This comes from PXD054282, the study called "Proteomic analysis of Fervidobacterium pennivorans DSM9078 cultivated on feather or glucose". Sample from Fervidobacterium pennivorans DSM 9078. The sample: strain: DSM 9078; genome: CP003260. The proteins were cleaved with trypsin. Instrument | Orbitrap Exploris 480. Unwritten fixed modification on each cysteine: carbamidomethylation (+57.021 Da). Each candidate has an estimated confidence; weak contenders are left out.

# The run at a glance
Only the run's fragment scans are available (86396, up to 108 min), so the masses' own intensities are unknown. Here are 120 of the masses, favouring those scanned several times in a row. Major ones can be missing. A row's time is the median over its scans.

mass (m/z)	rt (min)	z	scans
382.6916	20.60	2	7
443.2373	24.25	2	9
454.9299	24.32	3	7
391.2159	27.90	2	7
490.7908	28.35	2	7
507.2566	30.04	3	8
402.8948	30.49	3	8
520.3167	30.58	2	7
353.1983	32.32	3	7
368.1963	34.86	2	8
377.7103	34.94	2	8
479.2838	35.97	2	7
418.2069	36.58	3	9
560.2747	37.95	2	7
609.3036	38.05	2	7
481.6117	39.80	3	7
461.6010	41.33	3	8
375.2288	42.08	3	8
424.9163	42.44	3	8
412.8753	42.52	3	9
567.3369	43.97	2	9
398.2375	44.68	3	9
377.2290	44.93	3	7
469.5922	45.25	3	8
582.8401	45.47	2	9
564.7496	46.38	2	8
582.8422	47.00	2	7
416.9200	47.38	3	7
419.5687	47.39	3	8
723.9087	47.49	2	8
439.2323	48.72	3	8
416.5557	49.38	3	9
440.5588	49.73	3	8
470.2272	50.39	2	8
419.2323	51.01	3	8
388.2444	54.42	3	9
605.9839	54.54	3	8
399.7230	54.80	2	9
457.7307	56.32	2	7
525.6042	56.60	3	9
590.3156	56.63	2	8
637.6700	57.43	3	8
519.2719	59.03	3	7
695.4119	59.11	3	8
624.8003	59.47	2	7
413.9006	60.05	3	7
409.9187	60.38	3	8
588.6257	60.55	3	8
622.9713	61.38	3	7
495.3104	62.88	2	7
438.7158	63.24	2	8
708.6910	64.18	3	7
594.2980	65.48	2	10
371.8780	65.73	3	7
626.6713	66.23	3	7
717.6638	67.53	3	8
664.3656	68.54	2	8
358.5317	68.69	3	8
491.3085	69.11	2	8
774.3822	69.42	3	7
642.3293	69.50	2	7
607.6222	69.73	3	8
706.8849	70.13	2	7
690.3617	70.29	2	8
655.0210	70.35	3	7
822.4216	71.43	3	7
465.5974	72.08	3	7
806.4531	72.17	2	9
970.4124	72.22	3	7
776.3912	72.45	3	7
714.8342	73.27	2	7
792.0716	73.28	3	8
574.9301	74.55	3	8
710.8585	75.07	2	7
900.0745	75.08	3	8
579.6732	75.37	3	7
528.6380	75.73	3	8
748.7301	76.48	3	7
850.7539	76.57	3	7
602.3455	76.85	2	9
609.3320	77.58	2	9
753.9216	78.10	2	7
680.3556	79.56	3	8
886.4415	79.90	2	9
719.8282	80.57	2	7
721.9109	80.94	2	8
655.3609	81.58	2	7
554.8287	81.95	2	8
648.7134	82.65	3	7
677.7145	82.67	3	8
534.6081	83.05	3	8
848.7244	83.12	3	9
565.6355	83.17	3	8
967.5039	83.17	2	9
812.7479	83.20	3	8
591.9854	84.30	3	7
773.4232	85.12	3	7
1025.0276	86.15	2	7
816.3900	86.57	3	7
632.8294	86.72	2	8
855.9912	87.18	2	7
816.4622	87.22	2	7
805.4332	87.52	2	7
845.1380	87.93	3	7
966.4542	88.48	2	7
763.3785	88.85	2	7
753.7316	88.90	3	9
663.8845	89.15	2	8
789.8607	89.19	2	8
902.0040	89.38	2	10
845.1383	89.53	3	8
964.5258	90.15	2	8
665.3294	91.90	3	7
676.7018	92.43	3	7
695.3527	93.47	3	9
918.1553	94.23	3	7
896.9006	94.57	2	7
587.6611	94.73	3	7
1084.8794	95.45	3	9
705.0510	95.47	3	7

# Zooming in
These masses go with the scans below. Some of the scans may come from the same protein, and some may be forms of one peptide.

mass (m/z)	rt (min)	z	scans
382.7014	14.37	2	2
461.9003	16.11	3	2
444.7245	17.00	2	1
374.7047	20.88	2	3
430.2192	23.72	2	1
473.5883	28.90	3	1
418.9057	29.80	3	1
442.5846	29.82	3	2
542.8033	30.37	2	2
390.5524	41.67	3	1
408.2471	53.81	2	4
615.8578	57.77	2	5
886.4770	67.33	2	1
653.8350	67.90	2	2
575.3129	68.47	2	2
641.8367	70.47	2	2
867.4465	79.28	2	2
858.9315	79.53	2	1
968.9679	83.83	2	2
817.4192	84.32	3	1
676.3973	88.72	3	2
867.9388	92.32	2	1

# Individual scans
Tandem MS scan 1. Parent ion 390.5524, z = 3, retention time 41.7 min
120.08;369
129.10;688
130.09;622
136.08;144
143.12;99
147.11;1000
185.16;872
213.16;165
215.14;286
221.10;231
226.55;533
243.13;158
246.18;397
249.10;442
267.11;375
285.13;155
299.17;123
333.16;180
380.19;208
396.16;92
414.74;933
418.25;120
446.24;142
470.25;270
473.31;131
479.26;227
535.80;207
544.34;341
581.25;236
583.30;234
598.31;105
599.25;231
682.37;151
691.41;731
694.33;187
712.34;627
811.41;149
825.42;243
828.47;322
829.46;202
Call: AGIVNFHVGAGK, probability 60%
From: Isoaspartyl dipeptidase (Ferpe_1634, H9UDV0), if the peptide is right
Fragment ions:
120.08;369 imm F
129.10;688 y(1)-18
130.09;622 y(1)-17
136.08;144 n/a
143.12;99 n/a
147.11;1000 y(1)
185.16;872 n/a
213.16;165 n/a
215.14;286 n/a
221.10;231 n/a
226.55;533 n/a
243.13;158 n/a
246.18;397 n/a
249.10;442 n/a
267.11;375 n/a
285.13;155 n/a
299.17;123 n/a
333.16;180 n/a
380.19;208 n/a
396.16;92 n/a
414.74;933 n/a
418.25;120 n/a
446.24;142 n/a
470.25;270 n/a
473.31;131 n/a
479.26;227 n/a
535.80;207 n/a
544.34;341 n/a
581.25;236 n/a
583.30;234 n/a
598.31;105 n/a
599.25;231 n/a
682.37;151 n/a
691.41;731 n/a
694.33;187 n/a
712.34;627 n/a
811.41;149 n/a
825.42;243 n/a
828.47;322 n/a
829.46;202 n/a
Likely also present: VIEHFANIVK, charge 3, m/z 390.56; its peaks: 213.16 (b(2)), 246.18 (y(2)), 473.31 (y(4)), 479.26 (b(4)), 544.34 (y(5)), 691.41 (y(6)), 811.41 (b(7)), 828.47 (y(7))

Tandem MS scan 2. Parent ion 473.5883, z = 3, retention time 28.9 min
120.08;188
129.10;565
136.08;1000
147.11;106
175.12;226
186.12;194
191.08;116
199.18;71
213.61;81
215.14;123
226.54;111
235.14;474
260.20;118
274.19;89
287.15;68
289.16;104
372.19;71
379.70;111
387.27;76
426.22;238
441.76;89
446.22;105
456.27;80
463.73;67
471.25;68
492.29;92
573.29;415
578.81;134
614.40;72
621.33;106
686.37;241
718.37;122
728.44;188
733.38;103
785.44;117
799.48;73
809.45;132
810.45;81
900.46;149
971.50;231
Call: YVGKADVIFHNR, probability 99%
From: Isoaspartyl dipeptidase (Ferpe_1634, H9UDV0)
Fragment ions:
120.08;188 imm F
129.10;565 n/a
136.08;1000 imm Y
147.11;106 n/a
175.12;226 y(1)
186.12;194 internal GK
191.08;116 n/a
199.18;71 n/a
213.61;81 y(3)^2
215.14;123 n/a
226.54;111 n/a
235.14;474 a(2)
260.20;118 n/a
274.19;89 n/a
287.15;68 y(4)^2
289.16;104 y(2)
372.19;71 internal GKAD
379.70;111 n/a
387.27;76 n/a
426.22;238 y(3)
441.76;89 n/a
446.22;105 n/a
456.27;80 n/a
463.73;67 n/a
471.25;68 n/a
492.29;92 n/a
573.29;415 y(4)
578.81;134 y(10)^2
614.40;72 n/a
621.33;106 n/a
686.37;241 y(5)
718.37;122 n/a
728.44;188 n/a
733.38;103 b(7)
785.44;117 y(6)
799.48;73 n/a
809.45;132 n/a
810.45;81 n/a
900.46;149 y(7)
971.50;231 y(8)
Likely also present: M(ox)ANNLIVR, charge 2, m/z 473.76; its peaks: 274.19 (y(2)), 387.27 (y(3)), 614.40 (y(5)), 728.44 (y(6)), 799.48 (y(7))

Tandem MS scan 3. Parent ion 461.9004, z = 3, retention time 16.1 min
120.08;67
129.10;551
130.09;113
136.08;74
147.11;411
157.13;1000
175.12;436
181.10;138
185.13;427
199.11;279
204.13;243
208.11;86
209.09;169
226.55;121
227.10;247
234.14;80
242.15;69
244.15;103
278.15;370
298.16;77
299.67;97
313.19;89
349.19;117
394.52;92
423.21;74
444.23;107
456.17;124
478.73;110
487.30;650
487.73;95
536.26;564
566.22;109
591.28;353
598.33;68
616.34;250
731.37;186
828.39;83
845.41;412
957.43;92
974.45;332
Call: ALQPENDEPSKR, probability 99%
From: Isoaspartyl dipeptidase (Ferpe_1634, H9UDV0)
Fragment ions:
120.08;67 n/a
129.10;551 n/a
130.09;113 n/a
136.08;74 n/a
147.11;411 n/a
157.13;1000 a(2)
175.12;436 y(1)
181.10;138 n/a
185.13;427 b(2)
199.11;279 internal PE-28
204.13;243 n/a
208.11;86 n/a
209.09;169 internal PE-18
226.55;121 n/a
227.10;247 internal PE
234.14;80 n/a
242.15;69 internal LQ
244.15;103 y(4)^2
278.15;370 n/a
298.16;77 n/a
299.67;97 y(5)-18^2
313.19;89 b(3)
349.19;117 n/a
394.52;92 n/a
423.21;74 y(7)^2
444.23;107 n/a
456.17;124 internal PEND
478.73;110 y(8)-18^2
487.30;650 y(4)
487.73;95 y(8)^2
536.26;564 y(9)^2
566.22;109 n/a
591.28;353 y(10)-18^2
598.33;68 y(5)-18
616.34;250 y(5)
731.37;186 y(6)
828.39;83 y(7)-17
845.41;412 y(7)
957.43;92 y(8)-17
974.45;332 y(8)

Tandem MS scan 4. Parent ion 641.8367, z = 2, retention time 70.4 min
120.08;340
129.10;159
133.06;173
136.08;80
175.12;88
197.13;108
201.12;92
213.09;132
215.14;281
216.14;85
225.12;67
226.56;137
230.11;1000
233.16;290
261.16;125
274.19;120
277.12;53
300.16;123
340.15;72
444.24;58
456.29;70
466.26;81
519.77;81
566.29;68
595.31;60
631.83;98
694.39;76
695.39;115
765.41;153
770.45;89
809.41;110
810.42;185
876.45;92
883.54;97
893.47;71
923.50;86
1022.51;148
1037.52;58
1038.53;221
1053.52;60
Call: LFEQGLEFATK, probability 99%
From: Isoaspartyl dipeptidase (Ferpe_1634, H9UDV0)
Fragment ions:
120.08;340 imm F
129.10;159 y(1)-18
133.06;173 n/a
136.08;80 n/a
175.12;88 n/a
197.13;108 n/a
201.12;92 n/a
213.09;132 n/a
215.14;281 n/a
216.14;85 n/a
225.12;67 n/a
226.56;137 n/a
230.11;1000 n/a
233.16;290 a(2)
261.16;125 b(2)
274.19;120 n/a
277.12;53 n/a
300.16;123 internal GLE
340.15;72 n/a
444.24;58 n/a
456.29;70 n/a
466.26;81 y(4)
519.77;81 n/a
566.29;68 n/a
595.31;60 y(5)
631.83;98 n/a
694.39;76 n/a
695.39;115 n/a
765.41;153 y(7)
770.45;89 n/a
809.41;110 n/a
810.42;185 n/a
876.45;92 y(8)-17
883.54;97 n/a
893.47;71 y(8)
923.50;86 n/a
1022.51;148 y(9)
1037.52;58 n/a
1038.53;221 n/a
1053.52;60 n/a

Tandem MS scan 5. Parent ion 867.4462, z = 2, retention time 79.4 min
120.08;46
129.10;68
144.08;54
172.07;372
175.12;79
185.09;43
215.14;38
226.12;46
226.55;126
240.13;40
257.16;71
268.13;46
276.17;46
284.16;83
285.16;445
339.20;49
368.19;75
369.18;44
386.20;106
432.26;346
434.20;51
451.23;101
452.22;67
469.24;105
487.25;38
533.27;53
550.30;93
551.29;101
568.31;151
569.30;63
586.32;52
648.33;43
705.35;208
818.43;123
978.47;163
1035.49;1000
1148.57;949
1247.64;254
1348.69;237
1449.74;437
Call: NGITTVIGCLGTDGVTR, probability 99%
From: Isoaspartyl dipeptidase (Ferpe_1634, H9UDV0)
Fragment ions:
120.08;46 n/a
129.10;68 n/a
144.08;54 a(2)
172.07;372 b(2)
175.12;79 y(1)
185.09;43 n/a
215.14;38 internal IT
226.12;46 n/a
226.55;126 n/a
240.13;40 n/a
257.16;71 a(3)
268.13;46 b(3)-17
276.17;46 y(2)
284.16;83 n/a
285.16;445 b(3)
339.20;49 n/a
368.19;75 b(4)-18
369.18;44 b(4)-17
386.20;106 b(4)
432.26;346 y(4)
434.20;51 n/a
451.23;101 n/a
452.22;67 n/a
469.24;105 b(5)-18
487.25;38 b(5)
533.27;53 n/a
550.30;93 n/a
551.29;101 n/a
568.31;151 b(6)-18
569.30;63 n/a
586.32;52 b(6)
648.33;43 y(6)
705.35;208 y(7)
818.43;123 y(8)
978.47;163 y(9)
1035.49;1000 y(10)
1148.57;949 y(11)
1247.64;254 y(12)
1348.69;237 y(13)
1449.74;437 y(14)

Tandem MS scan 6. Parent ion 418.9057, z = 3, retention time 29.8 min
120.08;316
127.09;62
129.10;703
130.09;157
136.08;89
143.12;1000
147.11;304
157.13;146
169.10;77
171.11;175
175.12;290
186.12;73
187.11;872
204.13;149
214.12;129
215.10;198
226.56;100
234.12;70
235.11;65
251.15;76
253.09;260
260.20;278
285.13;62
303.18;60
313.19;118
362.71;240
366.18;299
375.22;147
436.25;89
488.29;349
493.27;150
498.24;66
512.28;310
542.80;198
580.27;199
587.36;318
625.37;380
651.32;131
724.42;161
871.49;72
Call: GIVNFHVGAGKR, probability 99%
From: Isoaspartyl dipeptidase (Ferpe_1634, H9UDV0)
Fragment ions:
120.08;316 imm F
127.09;62 n/a
129.10;703 n/a
130.09;157 n/a
136.08;89 n/a
143.12;1000 a(2)
147.11;304 n/a
157.13;146 n/a
169.10;77 n/a
171.11;175 b(2)
175.12;290 y(1)
186.12;73 n/a
187.11;872 n/a
204.13;149 n/a
214.12;129 n/a
215.10;198 n/a
226.56;100 n/a
234.12;70 n/a
235.11;65 n/a
251.15;76 n/a
253.09;260 n/a
260.20;278 n/a
285.13;62 n/a
303.18;60 n/a
313.19;118 n/a
362.71;240 y(7)^2
366.18;299 n/a
375.22;147 n/a
436.25;89 y(8)^2
488.29;349 y(5)
493.27;150 y(9)^2
498.24;66 internal VNFH
512.28;310 n/a
542.80;198 y(10)^2
580.27;199 n/a
587.36;318 y(6)
625.37;380 n/a
651.32;131 b(6)-17
724.42;161 y(7)
871.49;72 y(8)

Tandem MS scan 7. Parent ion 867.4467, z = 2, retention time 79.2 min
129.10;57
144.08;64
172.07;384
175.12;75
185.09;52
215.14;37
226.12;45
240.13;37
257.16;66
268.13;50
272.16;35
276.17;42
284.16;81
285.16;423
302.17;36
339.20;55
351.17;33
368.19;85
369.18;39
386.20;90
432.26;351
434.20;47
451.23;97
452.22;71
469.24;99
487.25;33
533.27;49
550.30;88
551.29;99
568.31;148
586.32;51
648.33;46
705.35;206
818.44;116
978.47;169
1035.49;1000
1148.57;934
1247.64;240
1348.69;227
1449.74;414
Same precursor as scan 5 and at about the same time. Shared peaks include scan 5's y(7), y(8), y(9), y(10), y(11), y(12), y(13) and y(14).
Call: NGITTVIGCLGTDGVTR, probability 99%
From: Isoaspartyl dipeptidase (Ferpe_1634, H9UDV0)
Fragment ions:
129.10;57 n/a
144.08;64 a(2)
172.07;384 b(2)
175.12;75 y(1)
185.09;52 n/a
215.14;37 internal IT
226.12;45 n/a
240.13;37 n/a
257.16;66 a(3)
268.13;50 b(3)-17
272.16;35 internal GIT
276.17;42 y(2)
284.16;81 internal TTV-18
285.16;423 b(3)
302.17;36 internal TTV
339.20;55 n/a
351.17;33 n/a
368.19;85 b(4)-18
369.18;39 b(4)-17
386.20;90 b(4)
432.26;351 y(4)
434.20;47 n/a
451.23;97 n/a
452.22;71 n/a
469.24;99 b(5)-18
487.25;33 b(5)
533.27;49 n/a
550.30;88 n/a
551.29;99 n/a
568.31;148 b(6)-18
586.32;51 b(6)
648.33;46 y(6)
705.35;206 y(7)
818.44;116 y(8)
978.47;169 y(9)
1035.49;1000 y(10)
1148.57;934 y(11)
1247.64;240 y(12)
1348.69;227 y(13)
1449.74;414 y(14)

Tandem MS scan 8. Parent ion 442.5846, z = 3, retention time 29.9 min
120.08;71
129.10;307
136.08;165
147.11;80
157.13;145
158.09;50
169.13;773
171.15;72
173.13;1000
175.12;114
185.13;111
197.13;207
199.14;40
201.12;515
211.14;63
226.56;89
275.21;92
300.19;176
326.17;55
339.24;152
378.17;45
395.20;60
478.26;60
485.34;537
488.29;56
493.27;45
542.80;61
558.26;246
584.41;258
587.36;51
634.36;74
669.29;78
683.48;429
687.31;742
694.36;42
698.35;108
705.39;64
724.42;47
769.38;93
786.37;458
Relative to scan 6, this peptide measures about 71.04 Da heavier. Recurring here: that scan's y(1), y(5), y(6), y(7), y(9)^2 and y(10)^2.
Call: AGIVNFHVGAGKR, probability 90%
From: Isoaspartyl dipeptidase (Ferpe_1634, H9UDV0)
Fragment ions:
120.08;71 imm F
129.10;307 n/a
136.08;165 n/a
147.11;80 n/a
157.13;145 n/a
158.09;50 y(1)-17
169.13;773 n/a
171.15;72 n/a
173.13;1000 n/a
175.12;114 y(1)
185.13;111 n/a
197.13;207 n/a
199.14;40 n/a
201.12;515 n/a
211.14;63 n/a
226.56;89 n/a
275.21;92 n/a
300.19;176 n/a
326.17;55 n/a
339.24;152 n/a
378.17;45 n/a
395.20;60 n/a
478.26;60 n/a
485.34;537 n/a
488.29;56 y(5)
493.27;45 y(9)^2
542.80;61 y(10)^2
558.26;246 n/a
584.41;258 n/a
587.36;51 y(6)
634.36;74 n/a
669.29;78 n/a
683.48;429 n/a
687.31;742 n/a
694.36;42 n/a
698.35;108 n/a
705.39;64 n/a
724.42;47 y(7)
769.38;93 n/a
786.37;458 n/a

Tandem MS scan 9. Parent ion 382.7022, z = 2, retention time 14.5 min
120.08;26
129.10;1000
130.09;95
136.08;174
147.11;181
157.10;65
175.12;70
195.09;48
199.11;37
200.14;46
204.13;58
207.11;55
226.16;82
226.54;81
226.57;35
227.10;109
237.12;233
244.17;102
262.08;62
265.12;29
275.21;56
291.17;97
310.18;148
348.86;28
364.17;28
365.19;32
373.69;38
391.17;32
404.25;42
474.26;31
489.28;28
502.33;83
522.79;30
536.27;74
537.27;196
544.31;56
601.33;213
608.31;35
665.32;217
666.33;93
Call: VGGM(ox)ISGK, probability 99%
From: Isoaspartyl dipeptidase (Ferpe_1634, H9UDV0)
Fragment ions:
120.08;26 n/a
129.10;1000 a(2)
130.09;95 y(1)-17
136.08;174 n/a
147.11;181 y(1)
157.10;65 b(2)
175.12;70 n/a
195.09;48 n/a
199.11;37 n/a
200.14;46 n/a
204.13;58 y(2)
207.11;55 n/a
226.16;82 n/a
226.54;81 n/a
226.57;35 n/a
227.10;109 n/a
237.12;233 n/a
244.17;102 n/a
262.08;62 internal GGM(ox)
265.12;29 n/a
275.21;56 n/a
291.17;97 y(3)
310.18;148 n/a
348.86;28 n/a
364.17;28 n/a
365.19;32 n/a
373.69;38 precursor-18^2
391.17;32 n/a
404.25;42 y(4)
474.26;31 n/a
489.28;28 n/a
502.33;83 n/a
522.79;30 n/a
536.27;74 n/a
537.27;196 n/a
544.31;56 y(6)-64
601.33;213 y(7)-64
608.31;35 y(6)
665.32;217 y(7)
666.33;93 n/a

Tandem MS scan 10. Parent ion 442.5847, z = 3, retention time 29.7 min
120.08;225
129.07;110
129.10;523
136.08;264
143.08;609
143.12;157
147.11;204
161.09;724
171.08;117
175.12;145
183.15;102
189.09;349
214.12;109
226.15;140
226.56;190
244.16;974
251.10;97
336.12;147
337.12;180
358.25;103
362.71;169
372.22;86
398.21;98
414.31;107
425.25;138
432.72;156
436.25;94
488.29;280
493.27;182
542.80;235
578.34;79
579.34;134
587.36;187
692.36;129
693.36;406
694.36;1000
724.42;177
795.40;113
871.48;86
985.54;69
Same precursor as scan 8 and at about the same time. Recurring here: that scan's y(1), y(5), y(6), y(7), y(9)^2 and y(10)^2.
Call: AGIVNFHVGAGKR, probability 99%
From: Isoaspartyl dipeptidase (Ferpe_1634, H9UDV0)
Fragment ions:
120.08;225 imm F
129.07;110 b(2)
129.10;523 n/a
136.08;264 n/a
143.08;609 n/a
143.12;157 n/a
147.11;204 n/a
161.09;724 n/a
171.08;117 n/a
175.12;145 y(1)
183.15;102 n/a
189.09;349 n/a
214.12;109 n/a
226.15;140 n/a
226.56;190 n/a
244.16;974 n/a
251.10;97 n/a
336.12;147 n/a
337.12;180 n/a
358.25;103 n/a
362.71;169 y(7)^2
372.22;86 n/a
398.21;98 n/a
414.31;107 n/a
425.25;138 n/a
432.72;156 n/a
436.25;94 y(8)^2
488.29;280 y(5)
493.27;182 y(9)^2
542.80;235 y(10)^2
578.34;79 n/a
579.34;134 n/a
587.36;187 y(6)
692.36;129 n/a
693.36;406 n/a
694.36;1000 n/a
724.42;177 y(7)
795.40;113 n/a
871.48;86 y(8)
985.54;69 n/a

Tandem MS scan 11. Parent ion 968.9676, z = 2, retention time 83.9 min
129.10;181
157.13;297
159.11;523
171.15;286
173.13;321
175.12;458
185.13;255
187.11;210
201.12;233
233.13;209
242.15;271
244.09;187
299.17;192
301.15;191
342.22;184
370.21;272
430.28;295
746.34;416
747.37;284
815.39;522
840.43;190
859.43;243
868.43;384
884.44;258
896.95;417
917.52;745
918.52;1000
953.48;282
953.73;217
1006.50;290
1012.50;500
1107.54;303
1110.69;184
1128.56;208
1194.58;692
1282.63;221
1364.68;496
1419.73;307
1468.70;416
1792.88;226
Call: SLENEGLSTFIYTGSYR, probability 99%
From: Isoaspartyl dipeptidase (Ferpe_1634, H9UDV0)
Fragment ions:
129.10;181 n/a
157.13;297 n/a
159.11;523 n/a
171.15;286 n/a
173.13;321 a(2)
175.12;458 y(1)
185.13;255 n/a
187.11;210 n/a
201.12;233 b(2)
233.13;209 n/a
242.15;271 n/a
244.09;187 n/a
299.17;192 n/a
301.15;191 n/a
342.22;184 n/a
370.21;272 n/a
430.28;295 n/a
746.34;416 y(6)
747.37;284 y(13)^2
815.39;522 n/a
840.43;190 n/a
859.43;243 y(7)
868.43;384 n/a
884.44;258 n/a
896.95;417 n/a
917.52;745 n/a
918.52;1000 n/a
953.48;282 n/a
953.73;217 n/a
1006.50;290 y(8)
1012.50;500 n/a
1107.54;303 y(9)
1110.69;184 n/a
1128.56;208 n/a
1194.58;692 y(10)
1282.63;221 n/a
1364.68;496 y(12)
1419.73;307 n/a
1468.70;416 n/a
1792.88;226 n/a
Likely also present: AIGAGLAM(ox)GIGAIGPGIGEGNVGAHAMDAIAR, charge 3, m/z 968.83; its peaks: 185.13 (b(2)), 242.15 (b(3)), 370.21 (b(5)), 430.28 (y(4)), 884.44 (y(8)), 1012.50 (y(10)), 1282.63 (y(13)), 1468.70 (y(15)), 1792.88 (y(19))

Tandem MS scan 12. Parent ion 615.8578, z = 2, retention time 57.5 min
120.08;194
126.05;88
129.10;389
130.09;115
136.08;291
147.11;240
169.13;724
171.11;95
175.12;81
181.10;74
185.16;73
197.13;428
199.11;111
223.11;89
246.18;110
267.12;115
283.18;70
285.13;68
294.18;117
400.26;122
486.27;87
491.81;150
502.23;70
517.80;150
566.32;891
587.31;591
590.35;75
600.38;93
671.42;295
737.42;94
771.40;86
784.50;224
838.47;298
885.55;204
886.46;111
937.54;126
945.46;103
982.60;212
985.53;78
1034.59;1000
Call: VPPVTFTGSVVK, probability 99%
From: Isoaspartyl dipeptidase (Ferpe_1634, H9UDV0)
Fragment ions:
120.08;194 imm F
126.05;88 n/a
129.10;389 y(1)-18
130.09;115 y(1)-17
136.08;291 n/a
147.11;240 y(1)
169.13;724 a(2)
171.11;95 n/a
175.12;81 n/a
181.10;74 n/a
185.16;73 n/a
197.13;428 b(2)
199.11;111 n/a
223.11;89 n/a
246.18;110 y(2)
267.12;115 n/a
283.18;70 n/a
285.13;68 n/a
294.18;117 b(3)
400.26;122 n/a
486.27;87 n/a
491.81;150 n/a
502.23;70 n/a
517.80;150 y(10)^2
566.32;891 y(11)^2
587.31;591 n/a
590.35;75 y(6)
600.38;93 n/a
671.42;295 n/a
737.42;94 y(7)
771.40;86 n/a
784.50;224 n/a
838.47;298 y(8)
885.55;204 n/a
886.46;111 b(9)
937.54;126 y(9)
945.46;103 n/a
982.60;212 n/a
985.53;78 b(10)
1034.59;1000 y(10)
Likely also present: YSPTIAQVVVR, charge 2, m/z 616.85; its peaks: 175.12 (y(1)), 600.38 (y(5)), 671.42 (y(6)), 784.50 (y(7)), 885.55 (y(8)), 982.60 (y(9))

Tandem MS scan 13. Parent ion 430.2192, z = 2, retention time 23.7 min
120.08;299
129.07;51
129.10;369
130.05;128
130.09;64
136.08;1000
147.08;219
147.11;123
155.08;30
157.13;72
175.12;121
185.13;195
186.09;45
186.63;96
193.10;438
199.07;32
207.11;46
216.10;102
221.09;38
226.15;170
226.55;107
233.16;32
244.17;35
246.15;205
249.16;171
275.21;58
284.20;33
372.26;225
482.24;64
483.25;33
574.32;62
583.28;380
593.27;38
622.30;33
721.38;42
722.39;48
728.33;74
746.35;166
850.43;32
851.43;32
Call: IYTGSYR, probability 98%
From: Isoaspartyl dipeptidase (Ferpe_1634, H9UDV0)
Fragment ions:
120.08;299 n/a
129.07;51 n/a
129.10;369 n/a
130.05;128 n/a
130.09;64 n/a
136.08;1000 imm Y
147.08;219 n/a
147.11;123 n/a
155.08;30 n/a
157.13;72 n/a
175.12;121 y(1)
185.13;195 n/a
186.09;45 n/a
186.63;96 n/a
193.10;438 n/a
199.07;32 n/a
207.11;46 n/a
216.10;102 n/a
221.09;38 n/a
226.15;170 n/a
226.55;107 n/a
233.16;32 n/a
244.17;35 n/a
246.15;205 n/a
249.16;171 a(2)
275.21;58 n/a
284.20;33 n/a
372.26;225 n/a
482.24;64 y(4)
483.25;33 n/a
574.32;62 n/a
583.28;380 y(5)
593.27;38 n/a
622.30;33 n/a
721.38;42 n/a
722.39;48 n/a
728.33;74 y(6)-18
746.35;166 y(6)
850.43;32 n/a
851.43;32 n/a

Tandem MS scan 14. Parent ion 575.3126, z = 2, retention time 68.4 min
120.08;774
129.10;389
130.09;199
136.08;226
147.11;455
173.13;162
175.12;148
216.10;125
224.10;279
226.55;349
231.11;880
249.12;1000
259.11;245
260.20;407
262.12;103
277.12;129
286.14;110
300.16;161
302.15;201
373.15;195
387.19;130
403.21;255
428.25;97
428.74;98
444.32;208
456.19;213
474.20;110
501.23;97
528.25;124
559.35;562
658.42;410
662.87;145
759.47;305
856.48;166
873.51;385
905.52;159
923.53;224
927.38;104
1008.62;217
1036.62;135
Call: EFNTVDAILK, probability 99%
From: Isoaspartyl dipeptidase (Ferpe_1634, H9UDV0)
Fragment ions:
120.08;774 imm F
129.10;389 y(1)-18
130.09;199 y(1)-17
136.08;226 n/a
147.11;455 y(1)
173.13;162 n/a
175.12;148 n/a
216.10;125 internal NT
224.10;279 n/a
226.55;349 n/a
231.11;880 n/a
249.12;1000 a(2)
259.11;245 b(2)-18
260.20;407 y(2)
262.12;103 internal FN
277.12;129 b(2)
286.14;110 internal VDA
300.16;161 internal DAI
302.15;201 n/a
373.15;195 b(3)-18
387.19;130 internal TVDA
403.21;255 n/a
428.25;97 y(8)-18^2
428.74;98 y(8)-17^2
444.32;208 y(4)
456.19;213 n/a
474.20;110 b(4)-18
501.23;97 n/a
528.25;124 n/a
559.35;562 y(5)
658.42;410 y(6)
662.87;145 n/a
759.47;305 y(7)
856.48;166 y(8)-17
873.51;385 y(8)
905.52;159 n/a
923.53;224 n/a
927.38;104 n/a
1008.62;217 n/a
1036.62;135 n/a

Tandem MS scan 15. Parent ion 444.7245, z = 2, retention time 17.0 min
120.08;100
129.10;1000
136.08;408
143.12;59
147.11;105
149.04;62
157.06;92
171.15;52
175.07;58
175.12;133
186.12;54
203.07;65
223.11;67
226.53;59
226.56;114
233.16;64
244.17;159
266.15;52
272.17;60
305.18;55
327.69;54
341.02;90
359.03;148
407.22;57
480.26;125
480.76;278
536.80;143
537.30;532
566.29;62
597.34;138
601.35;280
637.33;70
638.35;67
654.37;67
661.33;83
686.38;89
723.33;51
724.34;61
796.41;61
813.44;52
Call: SDGQGSLPK, probability 50%
From: Isoaspartyl dipeptidase (Ferpe_1634, H9UDV0), if the peptide is right
Fragment ions:
120.08;100 n/a
129.10;1000 y(1)-18
136.08;408 n/a
143.12;59 n/a
147.11;105 y(1)
149.04;62 n/a
157.06;92 n/a
171.15;52 n/a
175.07;58 a(2)
175.12;133 n/a
186.12;54 n/a
203.07;65 b(2)
223.11;67 n/a
226.53;59 n/a
226.56;114 n/a
233.16;64 n/a
244.17;159 y(2)
266.15;52 n/a
272.17;60 n/a
305.18;55 n/a
327.69;54 n/a
341.02;90 n/a
359.03;148 n/a
407.22;57 n/a
480.26;125 n/a
480.76;278 n/a
536.80;143 n/a
537.30;532 n/a
566.29;62 n/a
597.34;138 n/a
601.35;280 n/a
637.33;70 n/a
638.35;67 n/a
654.37;67 n/a
661.33;83 n/a
686.38;89 y(7)
723.33;51 n/a
724.34;61 b(8)-18
796.41;61 n/a
813.44;52 n/a

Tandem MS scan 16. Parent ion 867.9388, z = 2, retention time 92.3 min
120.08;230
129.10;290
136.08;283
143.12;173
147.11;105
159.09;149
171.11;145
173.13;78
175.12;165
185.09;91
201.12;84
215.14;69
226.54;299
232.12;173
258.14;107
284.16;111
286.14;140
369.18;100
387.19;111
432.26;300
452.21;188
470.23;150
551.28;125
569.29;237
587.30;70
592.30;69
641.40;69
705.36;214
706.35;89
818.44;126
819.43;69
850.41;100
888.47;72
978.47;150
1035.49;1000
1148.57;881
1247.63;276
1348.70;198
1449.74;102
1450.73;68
Against scan 7, the neutral mass is about 0.98 Da heavier. Shared peaks include scan 7's y(4), y(8), y(9), y(10), y(11), y(12), y(13) and y(14). Moved by the same mass: that scan's b(3) to 286.14, b(4) to 387.19, b(6) to 587.30.
Call: N(deam)GITTVIGCLGTDGVTR, probability 95%
From: Isoaspartyl dipeptidase (Ferpe_1634, H9UDV0)
Fragment ions:
120.08;230 n/a
129.10;290 n/a
136.08;283 n/a
143.12;173 internal GI-28
147.11;105 n/a
159.09;149 n/a
171.11;145 internal GI
173.13;78 internal TV-28
175.12;165 y(1)
185.09;91 n/a
201.12;84 internal TV
215.14;69 internal IT
226.54;299 n/a
232.12;173 n/a
258.14;107 a(3)
284.16;111 n/a
286.14;140 b(3)
369.18;100 b(4)-18
387.19;111 b(4)
432.26;300 y(4)
452.21;188 n/a
470.23;150 b(5)-18
551.28;125 n/a
569.29;237 b(6)-18
587.30;70 b(6)
592.30;69 n/a
641.40;69 n/a
705.36;214 n/a
706.35;89 n/a
818.44;126 y(8)
819.43;69 n/a
850.41;100 n/a
888.47;72 n/a
978.47;150 y(9)
1035.49;1000 y(10)
1148.57;881 y(11)
1247.63;276 y(12)
1348.70;198 y(13)
1449.74;102 y(14)
1450.73;68 n/a

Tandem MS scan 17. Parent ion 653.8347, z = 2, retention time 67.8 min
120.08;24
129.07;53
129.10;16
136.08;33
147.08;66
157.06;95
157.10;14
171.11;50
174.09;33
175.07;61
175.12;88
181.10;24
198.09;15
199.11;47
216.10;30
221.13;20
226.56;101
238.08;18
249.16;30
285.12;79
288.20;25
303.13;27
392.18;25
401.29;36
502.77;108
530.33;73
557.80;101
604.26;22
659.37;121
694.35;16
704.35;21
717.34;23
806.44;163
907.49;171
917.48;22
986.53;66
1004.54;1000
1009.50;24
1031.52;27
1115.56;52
Call: SSQPTFEEILR, probability 99%
From: Isoaspartyl dipeptidase (Ferpe_1634, H9UDV0)
Fragment ions:
120.08;24 imm F
129.07;53 n/a
129.10;16 n/a
136.08;33 n/a
147.08;66 a(2)
157.06;95 b(2)-18
157.10;14 n/a
171.11;50 internal PT-28
174.09;33 n/a
175.07;61 b(2)
175.12;88 y(1)
181.10;24 internal PT-18
198.09;15 internal SQ-18
199.11;47 internal PT
216.10;30 internal SQ
221.13;20 n/a
226.56;101 n/a
238.08;18 n/a
249.16;30 n/a
285.12;79 b(3)-18
288.20;25 y(2)
303.13;27 b(3)
392.18;25 n/a
401.29;36 y(3)
502.77;108 y(8)^2
530.33;73 y(4)
557.80;101 y(9)-18^2
604.26;22 internal PTFEE
659.37;121 y(5)
694.35;16 n/a
704.35;21 n/a
717.34;23 internal PTFEEI
806.44;163 y(6)
907.49;171 y(7)
917.48;22 n/a
986.53;66 y(8)-18
1004.54;1000 y(8)
1009.50;24 n/a
1031.52;27 n/a
1115.56;52 y(9)-17

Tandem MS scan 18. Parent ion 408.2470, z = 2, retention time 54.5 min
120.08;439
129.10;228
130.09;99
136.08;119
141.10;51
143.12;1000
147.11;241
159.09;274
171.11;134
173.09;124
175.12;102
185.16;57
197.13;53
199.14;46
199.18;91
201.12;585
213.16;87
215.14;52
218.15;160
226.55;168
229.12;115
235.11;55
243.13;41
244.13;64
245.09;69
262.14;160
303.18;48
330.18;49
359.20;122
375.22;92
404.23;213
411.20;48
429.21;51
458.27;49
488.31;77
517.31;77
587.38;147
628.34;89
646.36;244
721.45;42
Call: DIVLIDK, probability 90%
From: Isoaspartyl dipeptidase (Ferpe_1634, H9UDV0)
Fragment ions:
120.08;439 n/a
129.10;228 y(1)-18
130.09;99 y(1)-17
136.08;119 n/a
141.10;51 n/a
143.12;1000 n/a
147.11;241 y(1)
159.09;274 n/a
171.11;134 n/a
173.09;124 n/a
175.12;102 n/a
185.16;57 n/a
197.13;53 n/a
199.14;46 n/a
199.18;91 n/a
201.12;585 a(2)
213.16;87 n/a
215.14;52 n/a
218.15;160 n/a
226.55;168 n/a
229.12;115 b(2)
235.11;55 n/a
243.13;41 n/a
244.13;64 y(2)-18
245.09;69 n/a
262.14;160 y(2)
303.18;48 n/a
330.18;49 n/a
359.20;122 n/a
375.22;92 y(3)
404.23;213 n/a
411.20;48 n/a
429.21;51 n/a
458.27;49 n/a
488.31;77 y(4)
517.31;77 n/a
587.38;147 y(5)
628.34;89 n/a
646.36;244 n/a
721.45;42 n/a

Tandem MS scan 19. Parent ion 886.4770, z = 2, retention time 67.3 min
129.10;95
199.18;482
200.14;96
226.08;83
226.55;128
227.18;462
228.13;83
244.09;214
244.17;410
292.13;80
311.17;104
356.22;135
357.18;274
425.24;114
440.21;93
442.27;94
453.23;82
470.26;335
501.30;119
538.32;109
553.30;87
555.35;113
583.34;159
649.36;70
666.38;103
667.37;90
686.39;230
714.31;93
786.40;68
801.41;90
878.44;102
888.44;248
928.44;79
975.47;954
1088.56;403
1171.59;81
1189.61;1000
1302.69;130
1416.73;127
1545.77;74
Call: LLENITISSDGQGSLPK, probability 99%
From: Isoaspartyl dipeptidase (Ferpe_1634, H9UDV0)
Fragment ions:
129.10;95 y(1)-18
199.18;482 a(2)
200.14;96 internal NI-28
226.08;83 internal EN-18
226.55;128 n/a
227.18;462 b(2)
228.13;83 internal NI
244.09;214 internal EN
244.17;410 y(2)
292.13;80 n/a
311.17;104 n/a
356.22;135 b(3)
357.18;274 internal LEN
425.24;114 n/a
440.21;93 n/a
442.27;94 a(4)
453.23;82 b(4)-17
470.26;335 b(4)
501.30;119 y(5)
538.32;109 n/a
553.30;87 n/a
555.35;113 a(5)
583.34;159 b(5)
649.36;70 n/a
666.38;103 b(6)-18
667.37;90 b(6)-17
686.39;230 y(7)
714.31;93 n/a
786.40;68 n/a
801.41;90 y(8)
878.44;102 n/a
888.44;248 y(9)
928.44;79 n/a
975.47;954 y(10)
1088.56;403 y(11)
1171.59;81 y(12)-18
1189.61;1000 y(12)
1302.69;130 y(13)
1416.73;127 y(14)
1545.77;74 y(15)

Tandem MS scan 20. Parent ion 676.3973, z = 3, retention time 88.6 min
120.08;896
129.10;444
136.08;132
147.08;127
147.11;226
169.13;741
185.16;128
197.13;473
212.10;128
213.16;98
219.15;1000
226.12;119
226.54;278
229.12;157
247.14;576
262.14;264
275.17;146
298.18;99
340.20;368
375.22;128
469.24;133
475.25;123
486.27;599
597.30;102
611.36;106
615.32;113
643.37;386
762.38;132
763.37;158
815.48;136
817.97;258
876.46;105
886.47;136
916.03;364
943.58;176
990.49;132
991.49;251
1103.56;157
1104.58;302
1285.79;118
Relative to scan 12, the neutral mass is about 796.47 Da heavier. Shared peaks include that scan's b(2), b(9) and y(1). Shifted by that mass, divided by the ion's charge: that scan's y(10)^2 to 916.03 (y(17)^2 here).
Call: VPPVTFTGSVVKDIVLIDK, probability 99%
From: Isoaspartyl dipeptidase (Ferpe_1634, H9UDV0)
Fragment ions:
120.08;896 imm F
129.10;444 y(1)-18
136.08;132 n/a
147.08;127 n/a
147.11;226 y(1)
169.13;741 a(2)
185.16;128 n/a
197.13;473 b(2)
212.10;128 n/a
213.16;98 n/a
219.15;1000 n/a
226.12;119 n/a
226.54;278 n/a
229.12;157 n/a
247.14;576 n/a
262.14;264 y(2)
275.17;146 n/a
298.18;99 internal PVT
340.20;368 n/a
375.22;128 y(3)
469.24;133 n/a
475.25;123 n/a
486.27;599 n/a
597.30;102 n/a
611.36;106 n/a
615.32;113 n/a
643.37;386 y(18)^3
762.38;132 n/a
763.37;158 n/a
815.48;136 y(7)
817.97;258 y(15)^2
876.46;105 n/a
886.47;136 b(9)
916.03;364 y(17)^2
943.58;176 y(8)
990.49;132 n/a
991.49;251 n/a
1103.56;157 n/a
1104.58;302 n/a
1285.79;118 n/a

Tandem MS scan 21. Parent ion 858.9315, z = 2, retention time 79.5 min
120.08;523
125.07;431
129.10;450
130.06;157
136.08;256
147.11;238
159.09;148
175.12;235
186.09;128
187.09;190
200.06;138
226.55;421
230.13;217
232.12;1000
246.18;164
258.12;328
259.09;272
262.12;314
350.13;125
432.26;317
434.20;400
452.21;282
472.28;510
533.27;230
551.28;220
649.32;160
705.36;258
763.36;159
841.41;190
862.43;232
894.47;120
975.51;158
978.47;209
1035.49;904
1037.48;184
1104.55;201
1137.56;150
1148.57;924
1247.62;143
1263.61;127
Call: N(-nh3)GITTVIGCLGTDGVTR, probability 35%
From: Isoaspartyl dipeptidase (Ferpe_1634, H9UDV0), if the peptide is right
Fragment ions:
120.08;523 n/a
125.07;431 n/a
129.10;450 n/a
130.06;157 n/a
136.08;256 n/a
147.11;238 n/a
159.09;148 n/a
175.12;235 y(1)
186.09;128 n/a
187.09;190 n/a
200.06;138 n/a
226.55;421 n/a
230.13;217 n/a
232.12;1000 n/a
246.18;164 n/a
258.12;328 n/a
259.09;272 n/a
262.12;314 n/a
350.13;125 n/a
432.26;317 y(4)
434.20;400 n/a
452.21;282 b(5)-18
472.28;510 n/a
533.27;230 n/a
551.28;220 b(6)-18
649.32;160 n/a
705.36;258 y(7)
763.36;159 n/a
841.41;190 n/a
862.43;232 n/a
894.47;120 n/a
975.51;158 n/a
978.47;209 y(9)
1035.49;904 y(10)
1037.48;184 n/a
1104.55;201 n/a
1137.56;150 n/a
1148.57;924 y(11)
1247.62;143 y(12)
1263.61;127 n/a

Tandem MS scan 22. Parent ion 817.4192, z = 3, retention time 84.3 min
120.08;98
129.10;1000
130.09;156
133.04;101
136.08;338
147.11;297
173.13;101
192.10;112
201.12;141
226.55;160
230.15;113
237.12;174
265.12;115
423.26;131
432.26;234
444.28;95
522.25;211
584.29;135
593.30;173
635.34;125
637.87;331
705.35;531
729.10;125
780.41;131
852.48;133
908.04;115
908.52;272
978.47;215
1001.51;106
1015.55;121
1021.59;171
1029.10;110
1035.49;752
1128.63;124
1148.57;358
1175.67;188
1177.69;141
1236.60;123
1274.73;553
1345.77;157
Compared with scan 7, this peptide measures about 716.36 Da heavier. Shared peaks include that scan's y(4), y(7), y(9), y(10) and y(11). Moved by the same mass: that scan's b(3) to 1001.51 (b(9) here).
Call: ISDCIKNGITTVIGCLGTDGVTR, probability 90%
From: Isoaspartyl dipeptidase (Ferpe_1634, H9UDV0)
Fragment ions:
120.08;98 n/a
129.10;1000 n/a
130.09;156 n/a
133.04;101 imm C(cam)
136.08;338 n/a
147.11;297 n/a
173.13;101 a(2)
192.10;112 n/a
201.12;141 b(2)
226.55;160 n/a
230.15;113 n/a
237.12;174 n/a
265.12;115 n/a
423.26;131 n/a
432.26;234 y(4)
444.28;95 n/a
522.25;211 n/a
584.29;135 n/a
593.30;173 b(11)-18^2
635.34;125 n/a
637.87;331 n/a
705.35;531 y(7)
729.10;125 n/a
780.41;131 n/a
852.48;133 n/a
908.04;115 n/a
908.52;272 n/a
978.47;215 y(9)
1001.51;106 b(9)
1015.55;121 n/a
1021.59;171 n/a
1029.10;110 n/a
1035.49;752 y(10)
1128.63;124 n/a
1148.57;358 y(11)
1175.67;188 n/a
1177.69;141 n/a
1236.60;123 n/a
1274.73;553 n/a
1345.77;157 n/a

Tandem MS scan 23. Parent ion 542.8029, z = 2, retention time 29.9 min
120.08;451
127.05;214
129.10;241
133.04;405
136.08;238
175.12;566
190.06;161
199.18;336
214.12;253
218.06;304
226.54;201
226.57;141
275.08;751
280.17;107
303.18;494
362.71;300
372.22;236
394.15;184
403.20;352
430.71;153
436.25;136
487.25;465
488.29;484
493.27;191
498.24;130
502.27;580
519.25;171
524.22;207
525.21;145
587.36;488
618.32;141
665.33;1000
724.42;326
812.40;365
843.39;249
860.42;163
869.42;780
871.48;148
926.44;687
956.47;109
Compared with scan 6, the neutral mass is about 170.10 Da lighter. The peaks in common include that scan's y(1), y(5), y(6), y(7), y(7)^2, y(8)^2 and y(9)^2.
Call: VNFHVGAGKR, probability 99%
From: Isoaspartyl dipeptidase (Ferpe_1634, H9UDV0)
Fragment ions:
120.08;451 imm F
127.05;214 n/a
129.10;241 n/a
133.04;405 n/a
136.08;238 n/a
175.12;566 y(1)
190.06;161 n/a
199.18;336 n/a
214.12;253 b(2)
218.06;304 n/a
226.54;201 n/a
226.57;141 n/a
275.08;751 n/a
280.17;107 n/a
303.18;494 n/a
362.71;300 y(7)^2
372.22;236 n/a
394.15;184 n/a
403.20;352 n/a
430.71;153 n/a
436.25;136 y(8)^2
487.25;465 n/a
488.29;484 y(5)
493.27;191 y(9)^2
498.24;130 b(4)
502.27;580 n/a
519.25;171 n/a
524.22;207 n/a
525.21;145 n/a
587.36;488 y(6)
618.32;141 n/a
665.33;1000 n/a
724.42;326 y(7)
812.40;365 n/a
843.39;249 n/a
860.42;163 n/a
869.42;780 n/a
871.48;148 n/a
926.44;687 n/a
956.47;109 n/a

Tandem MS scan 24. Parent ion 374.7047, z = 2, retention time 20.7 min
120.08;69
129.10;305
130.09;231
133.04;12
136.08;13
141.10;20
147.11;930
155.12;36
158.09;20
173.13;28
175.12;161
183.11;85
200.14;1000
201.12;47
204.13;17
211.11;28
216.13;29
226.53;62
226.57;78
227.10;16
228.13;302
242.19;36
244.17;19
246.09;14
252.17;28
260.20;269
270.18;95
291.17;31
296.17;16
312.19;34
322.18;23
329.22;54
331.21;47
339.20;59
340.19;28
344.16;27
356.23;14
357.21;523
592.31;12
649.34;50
Relative to scan 9, this peptide measures about 16.00 Da lighter. Shared peaks include scan 9's y(1), y(2) and y(3). Moved by the same mass: scan 9's y(6) to 592.31, y(7) to 649.34.
Call: VGGMISGK, probability 98%
From: Isoaspartyl dipeptidase (Ferpe_1634, H9UDV0)
Fragment ions:
120.08;69 n/a
129.10;305 a(2)
130.09;231 y(1)-17
133.04;12 n/a
136.08;13 n/a
141.10;20 n/a
147.11;930 y(1)
155.12;36 n/a
158.09;20 n/a
173.13;28 n/a
175.12;161 n/a
183.11;85 n/a
200.14;1000 n/a
201.12;47 n/a
204.13;17 y(2)
211.11;28 n/a
216.13;29 n/a
226.53;62 n/a
226.57;78 n/a
227.10;16 n/a
228.13;302 n/a
242.19;36 n/a
244.17;19 n/a
246.09;14 internal GGM
252.17;28 n/a
260.20;269 n/a
270.18;95 n/a
291.17;31 y(3)
296.17;16 n/a
312.19;34 n/a
322.18;23 n/a
329.22;54 n/a
331.21;47 n/a
339.20;59 n/a
340.19;28 n/a
344.16;27 n/a
356.23;14 n/a
357.21;523 n/a
592.31;12 y(6)
649.34;50 y(7)

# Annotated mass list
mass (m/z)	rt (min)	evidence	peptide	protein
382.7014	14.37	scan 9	VGGM(ox)ISGK	Isoaspartyl dipeptidase (H9UDV0)
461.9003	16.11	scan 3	ALQPENDEPSKR	Isoaspartyl dipeptidase (H9UDV0)
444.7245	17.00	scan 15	SDGQGSLPK (only a guess)	Isoaspartyl dipeptidase (H9UDV0), if the peptide is right
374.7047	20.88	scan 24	VGGMISGK	Isoaspartyl dipeptidase (H9UDV0)
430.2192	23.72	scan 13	IYTGSYR	Isoaspartyl dipeptidase (H9UDV0)
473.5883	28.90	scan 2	YVGKADVIFHNR	Isoaspartyl dipeptidase (H9UDV0)
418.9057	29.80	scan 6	GIVNFHVGAGKR	Isoaspartyl dipeptidase (H9UDV0)
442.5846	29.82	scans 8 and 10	AGIVNFHVGAGKR	Isoaspartyl dipeptidase (H9UDV0)
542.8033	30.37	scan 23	VNFHVGAGKR	Isoaspartyl dipeptidase (H9UDV0)
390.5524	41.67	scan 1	AGIVNFHVGAGK (uncertain)	Isoaspartyl dipeptidase (H9UDV0), if the peptide is right
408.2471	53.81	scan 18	DIVLIDK	Isoaspartyl dipeptidase (H9UDV0)
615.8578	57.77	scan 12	VPPVTFTGSVVK	Isoaspartyl dipeptidase (H9UDV0)
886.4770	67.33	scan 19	LLENITISSDGQGSLPK	Isoaspartyl dipeptidase (H9UDV0)
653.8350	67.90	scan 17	SSQPTFEEILR	Isoaspartyl dipeptidase (H9UDV0)
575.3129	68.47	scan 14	EFNTVDAILK	Isoaspartyl dipeptidase (H9UDV0)
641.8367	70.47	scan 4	LFEQGLEFATK	Isoaspartyl dipeptidase (H9UDV0)
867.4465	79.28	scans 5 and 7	NGITTVIGCLGTDGVTR	Isoaspartyl dipeptidase (H9UDV0)
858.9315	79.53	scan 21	N(-nh3)GITTVIGCLGTDGVTR (only a guess)	Isoaspartyl dipeptidase (H9UDV0), if the peptide is right
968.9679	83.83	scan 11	SLENEGLSTFIYTGSYR	Isoaspartyl dipeptidase (H9UDV0)
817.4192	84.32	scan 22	ISDCIKNGITTVIGCLGTDGVTR	Isoaspartyl dipeptidase (H9UDV0)
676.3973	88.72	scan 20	VPPVTFTGSVVKDIVLIDK	Isoaspartyl dipeptidase (H9UDV0)
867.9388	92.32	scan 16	N(deam)GITTVIGCLGTDGVTR	Isoaspartyl dipeptidase (H9UDV0)

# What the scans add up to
- Scans 2, 3, 4, 5, 6, 7, 8, 9, 10, 11, 12, 13, 14, 16, 17, 18, 19, 20, 22, 23 and 24: 17 peptides of Isoaspartyl dipeptidase (Ferpe_1634, H9UDV0). These scans cover residues 14-25, 81-103, 114-149, 163-173, 180-200, 230-240, 248-269 and 275-291 of its 386 residues. Scans 1, 15 and 21 may belong here too.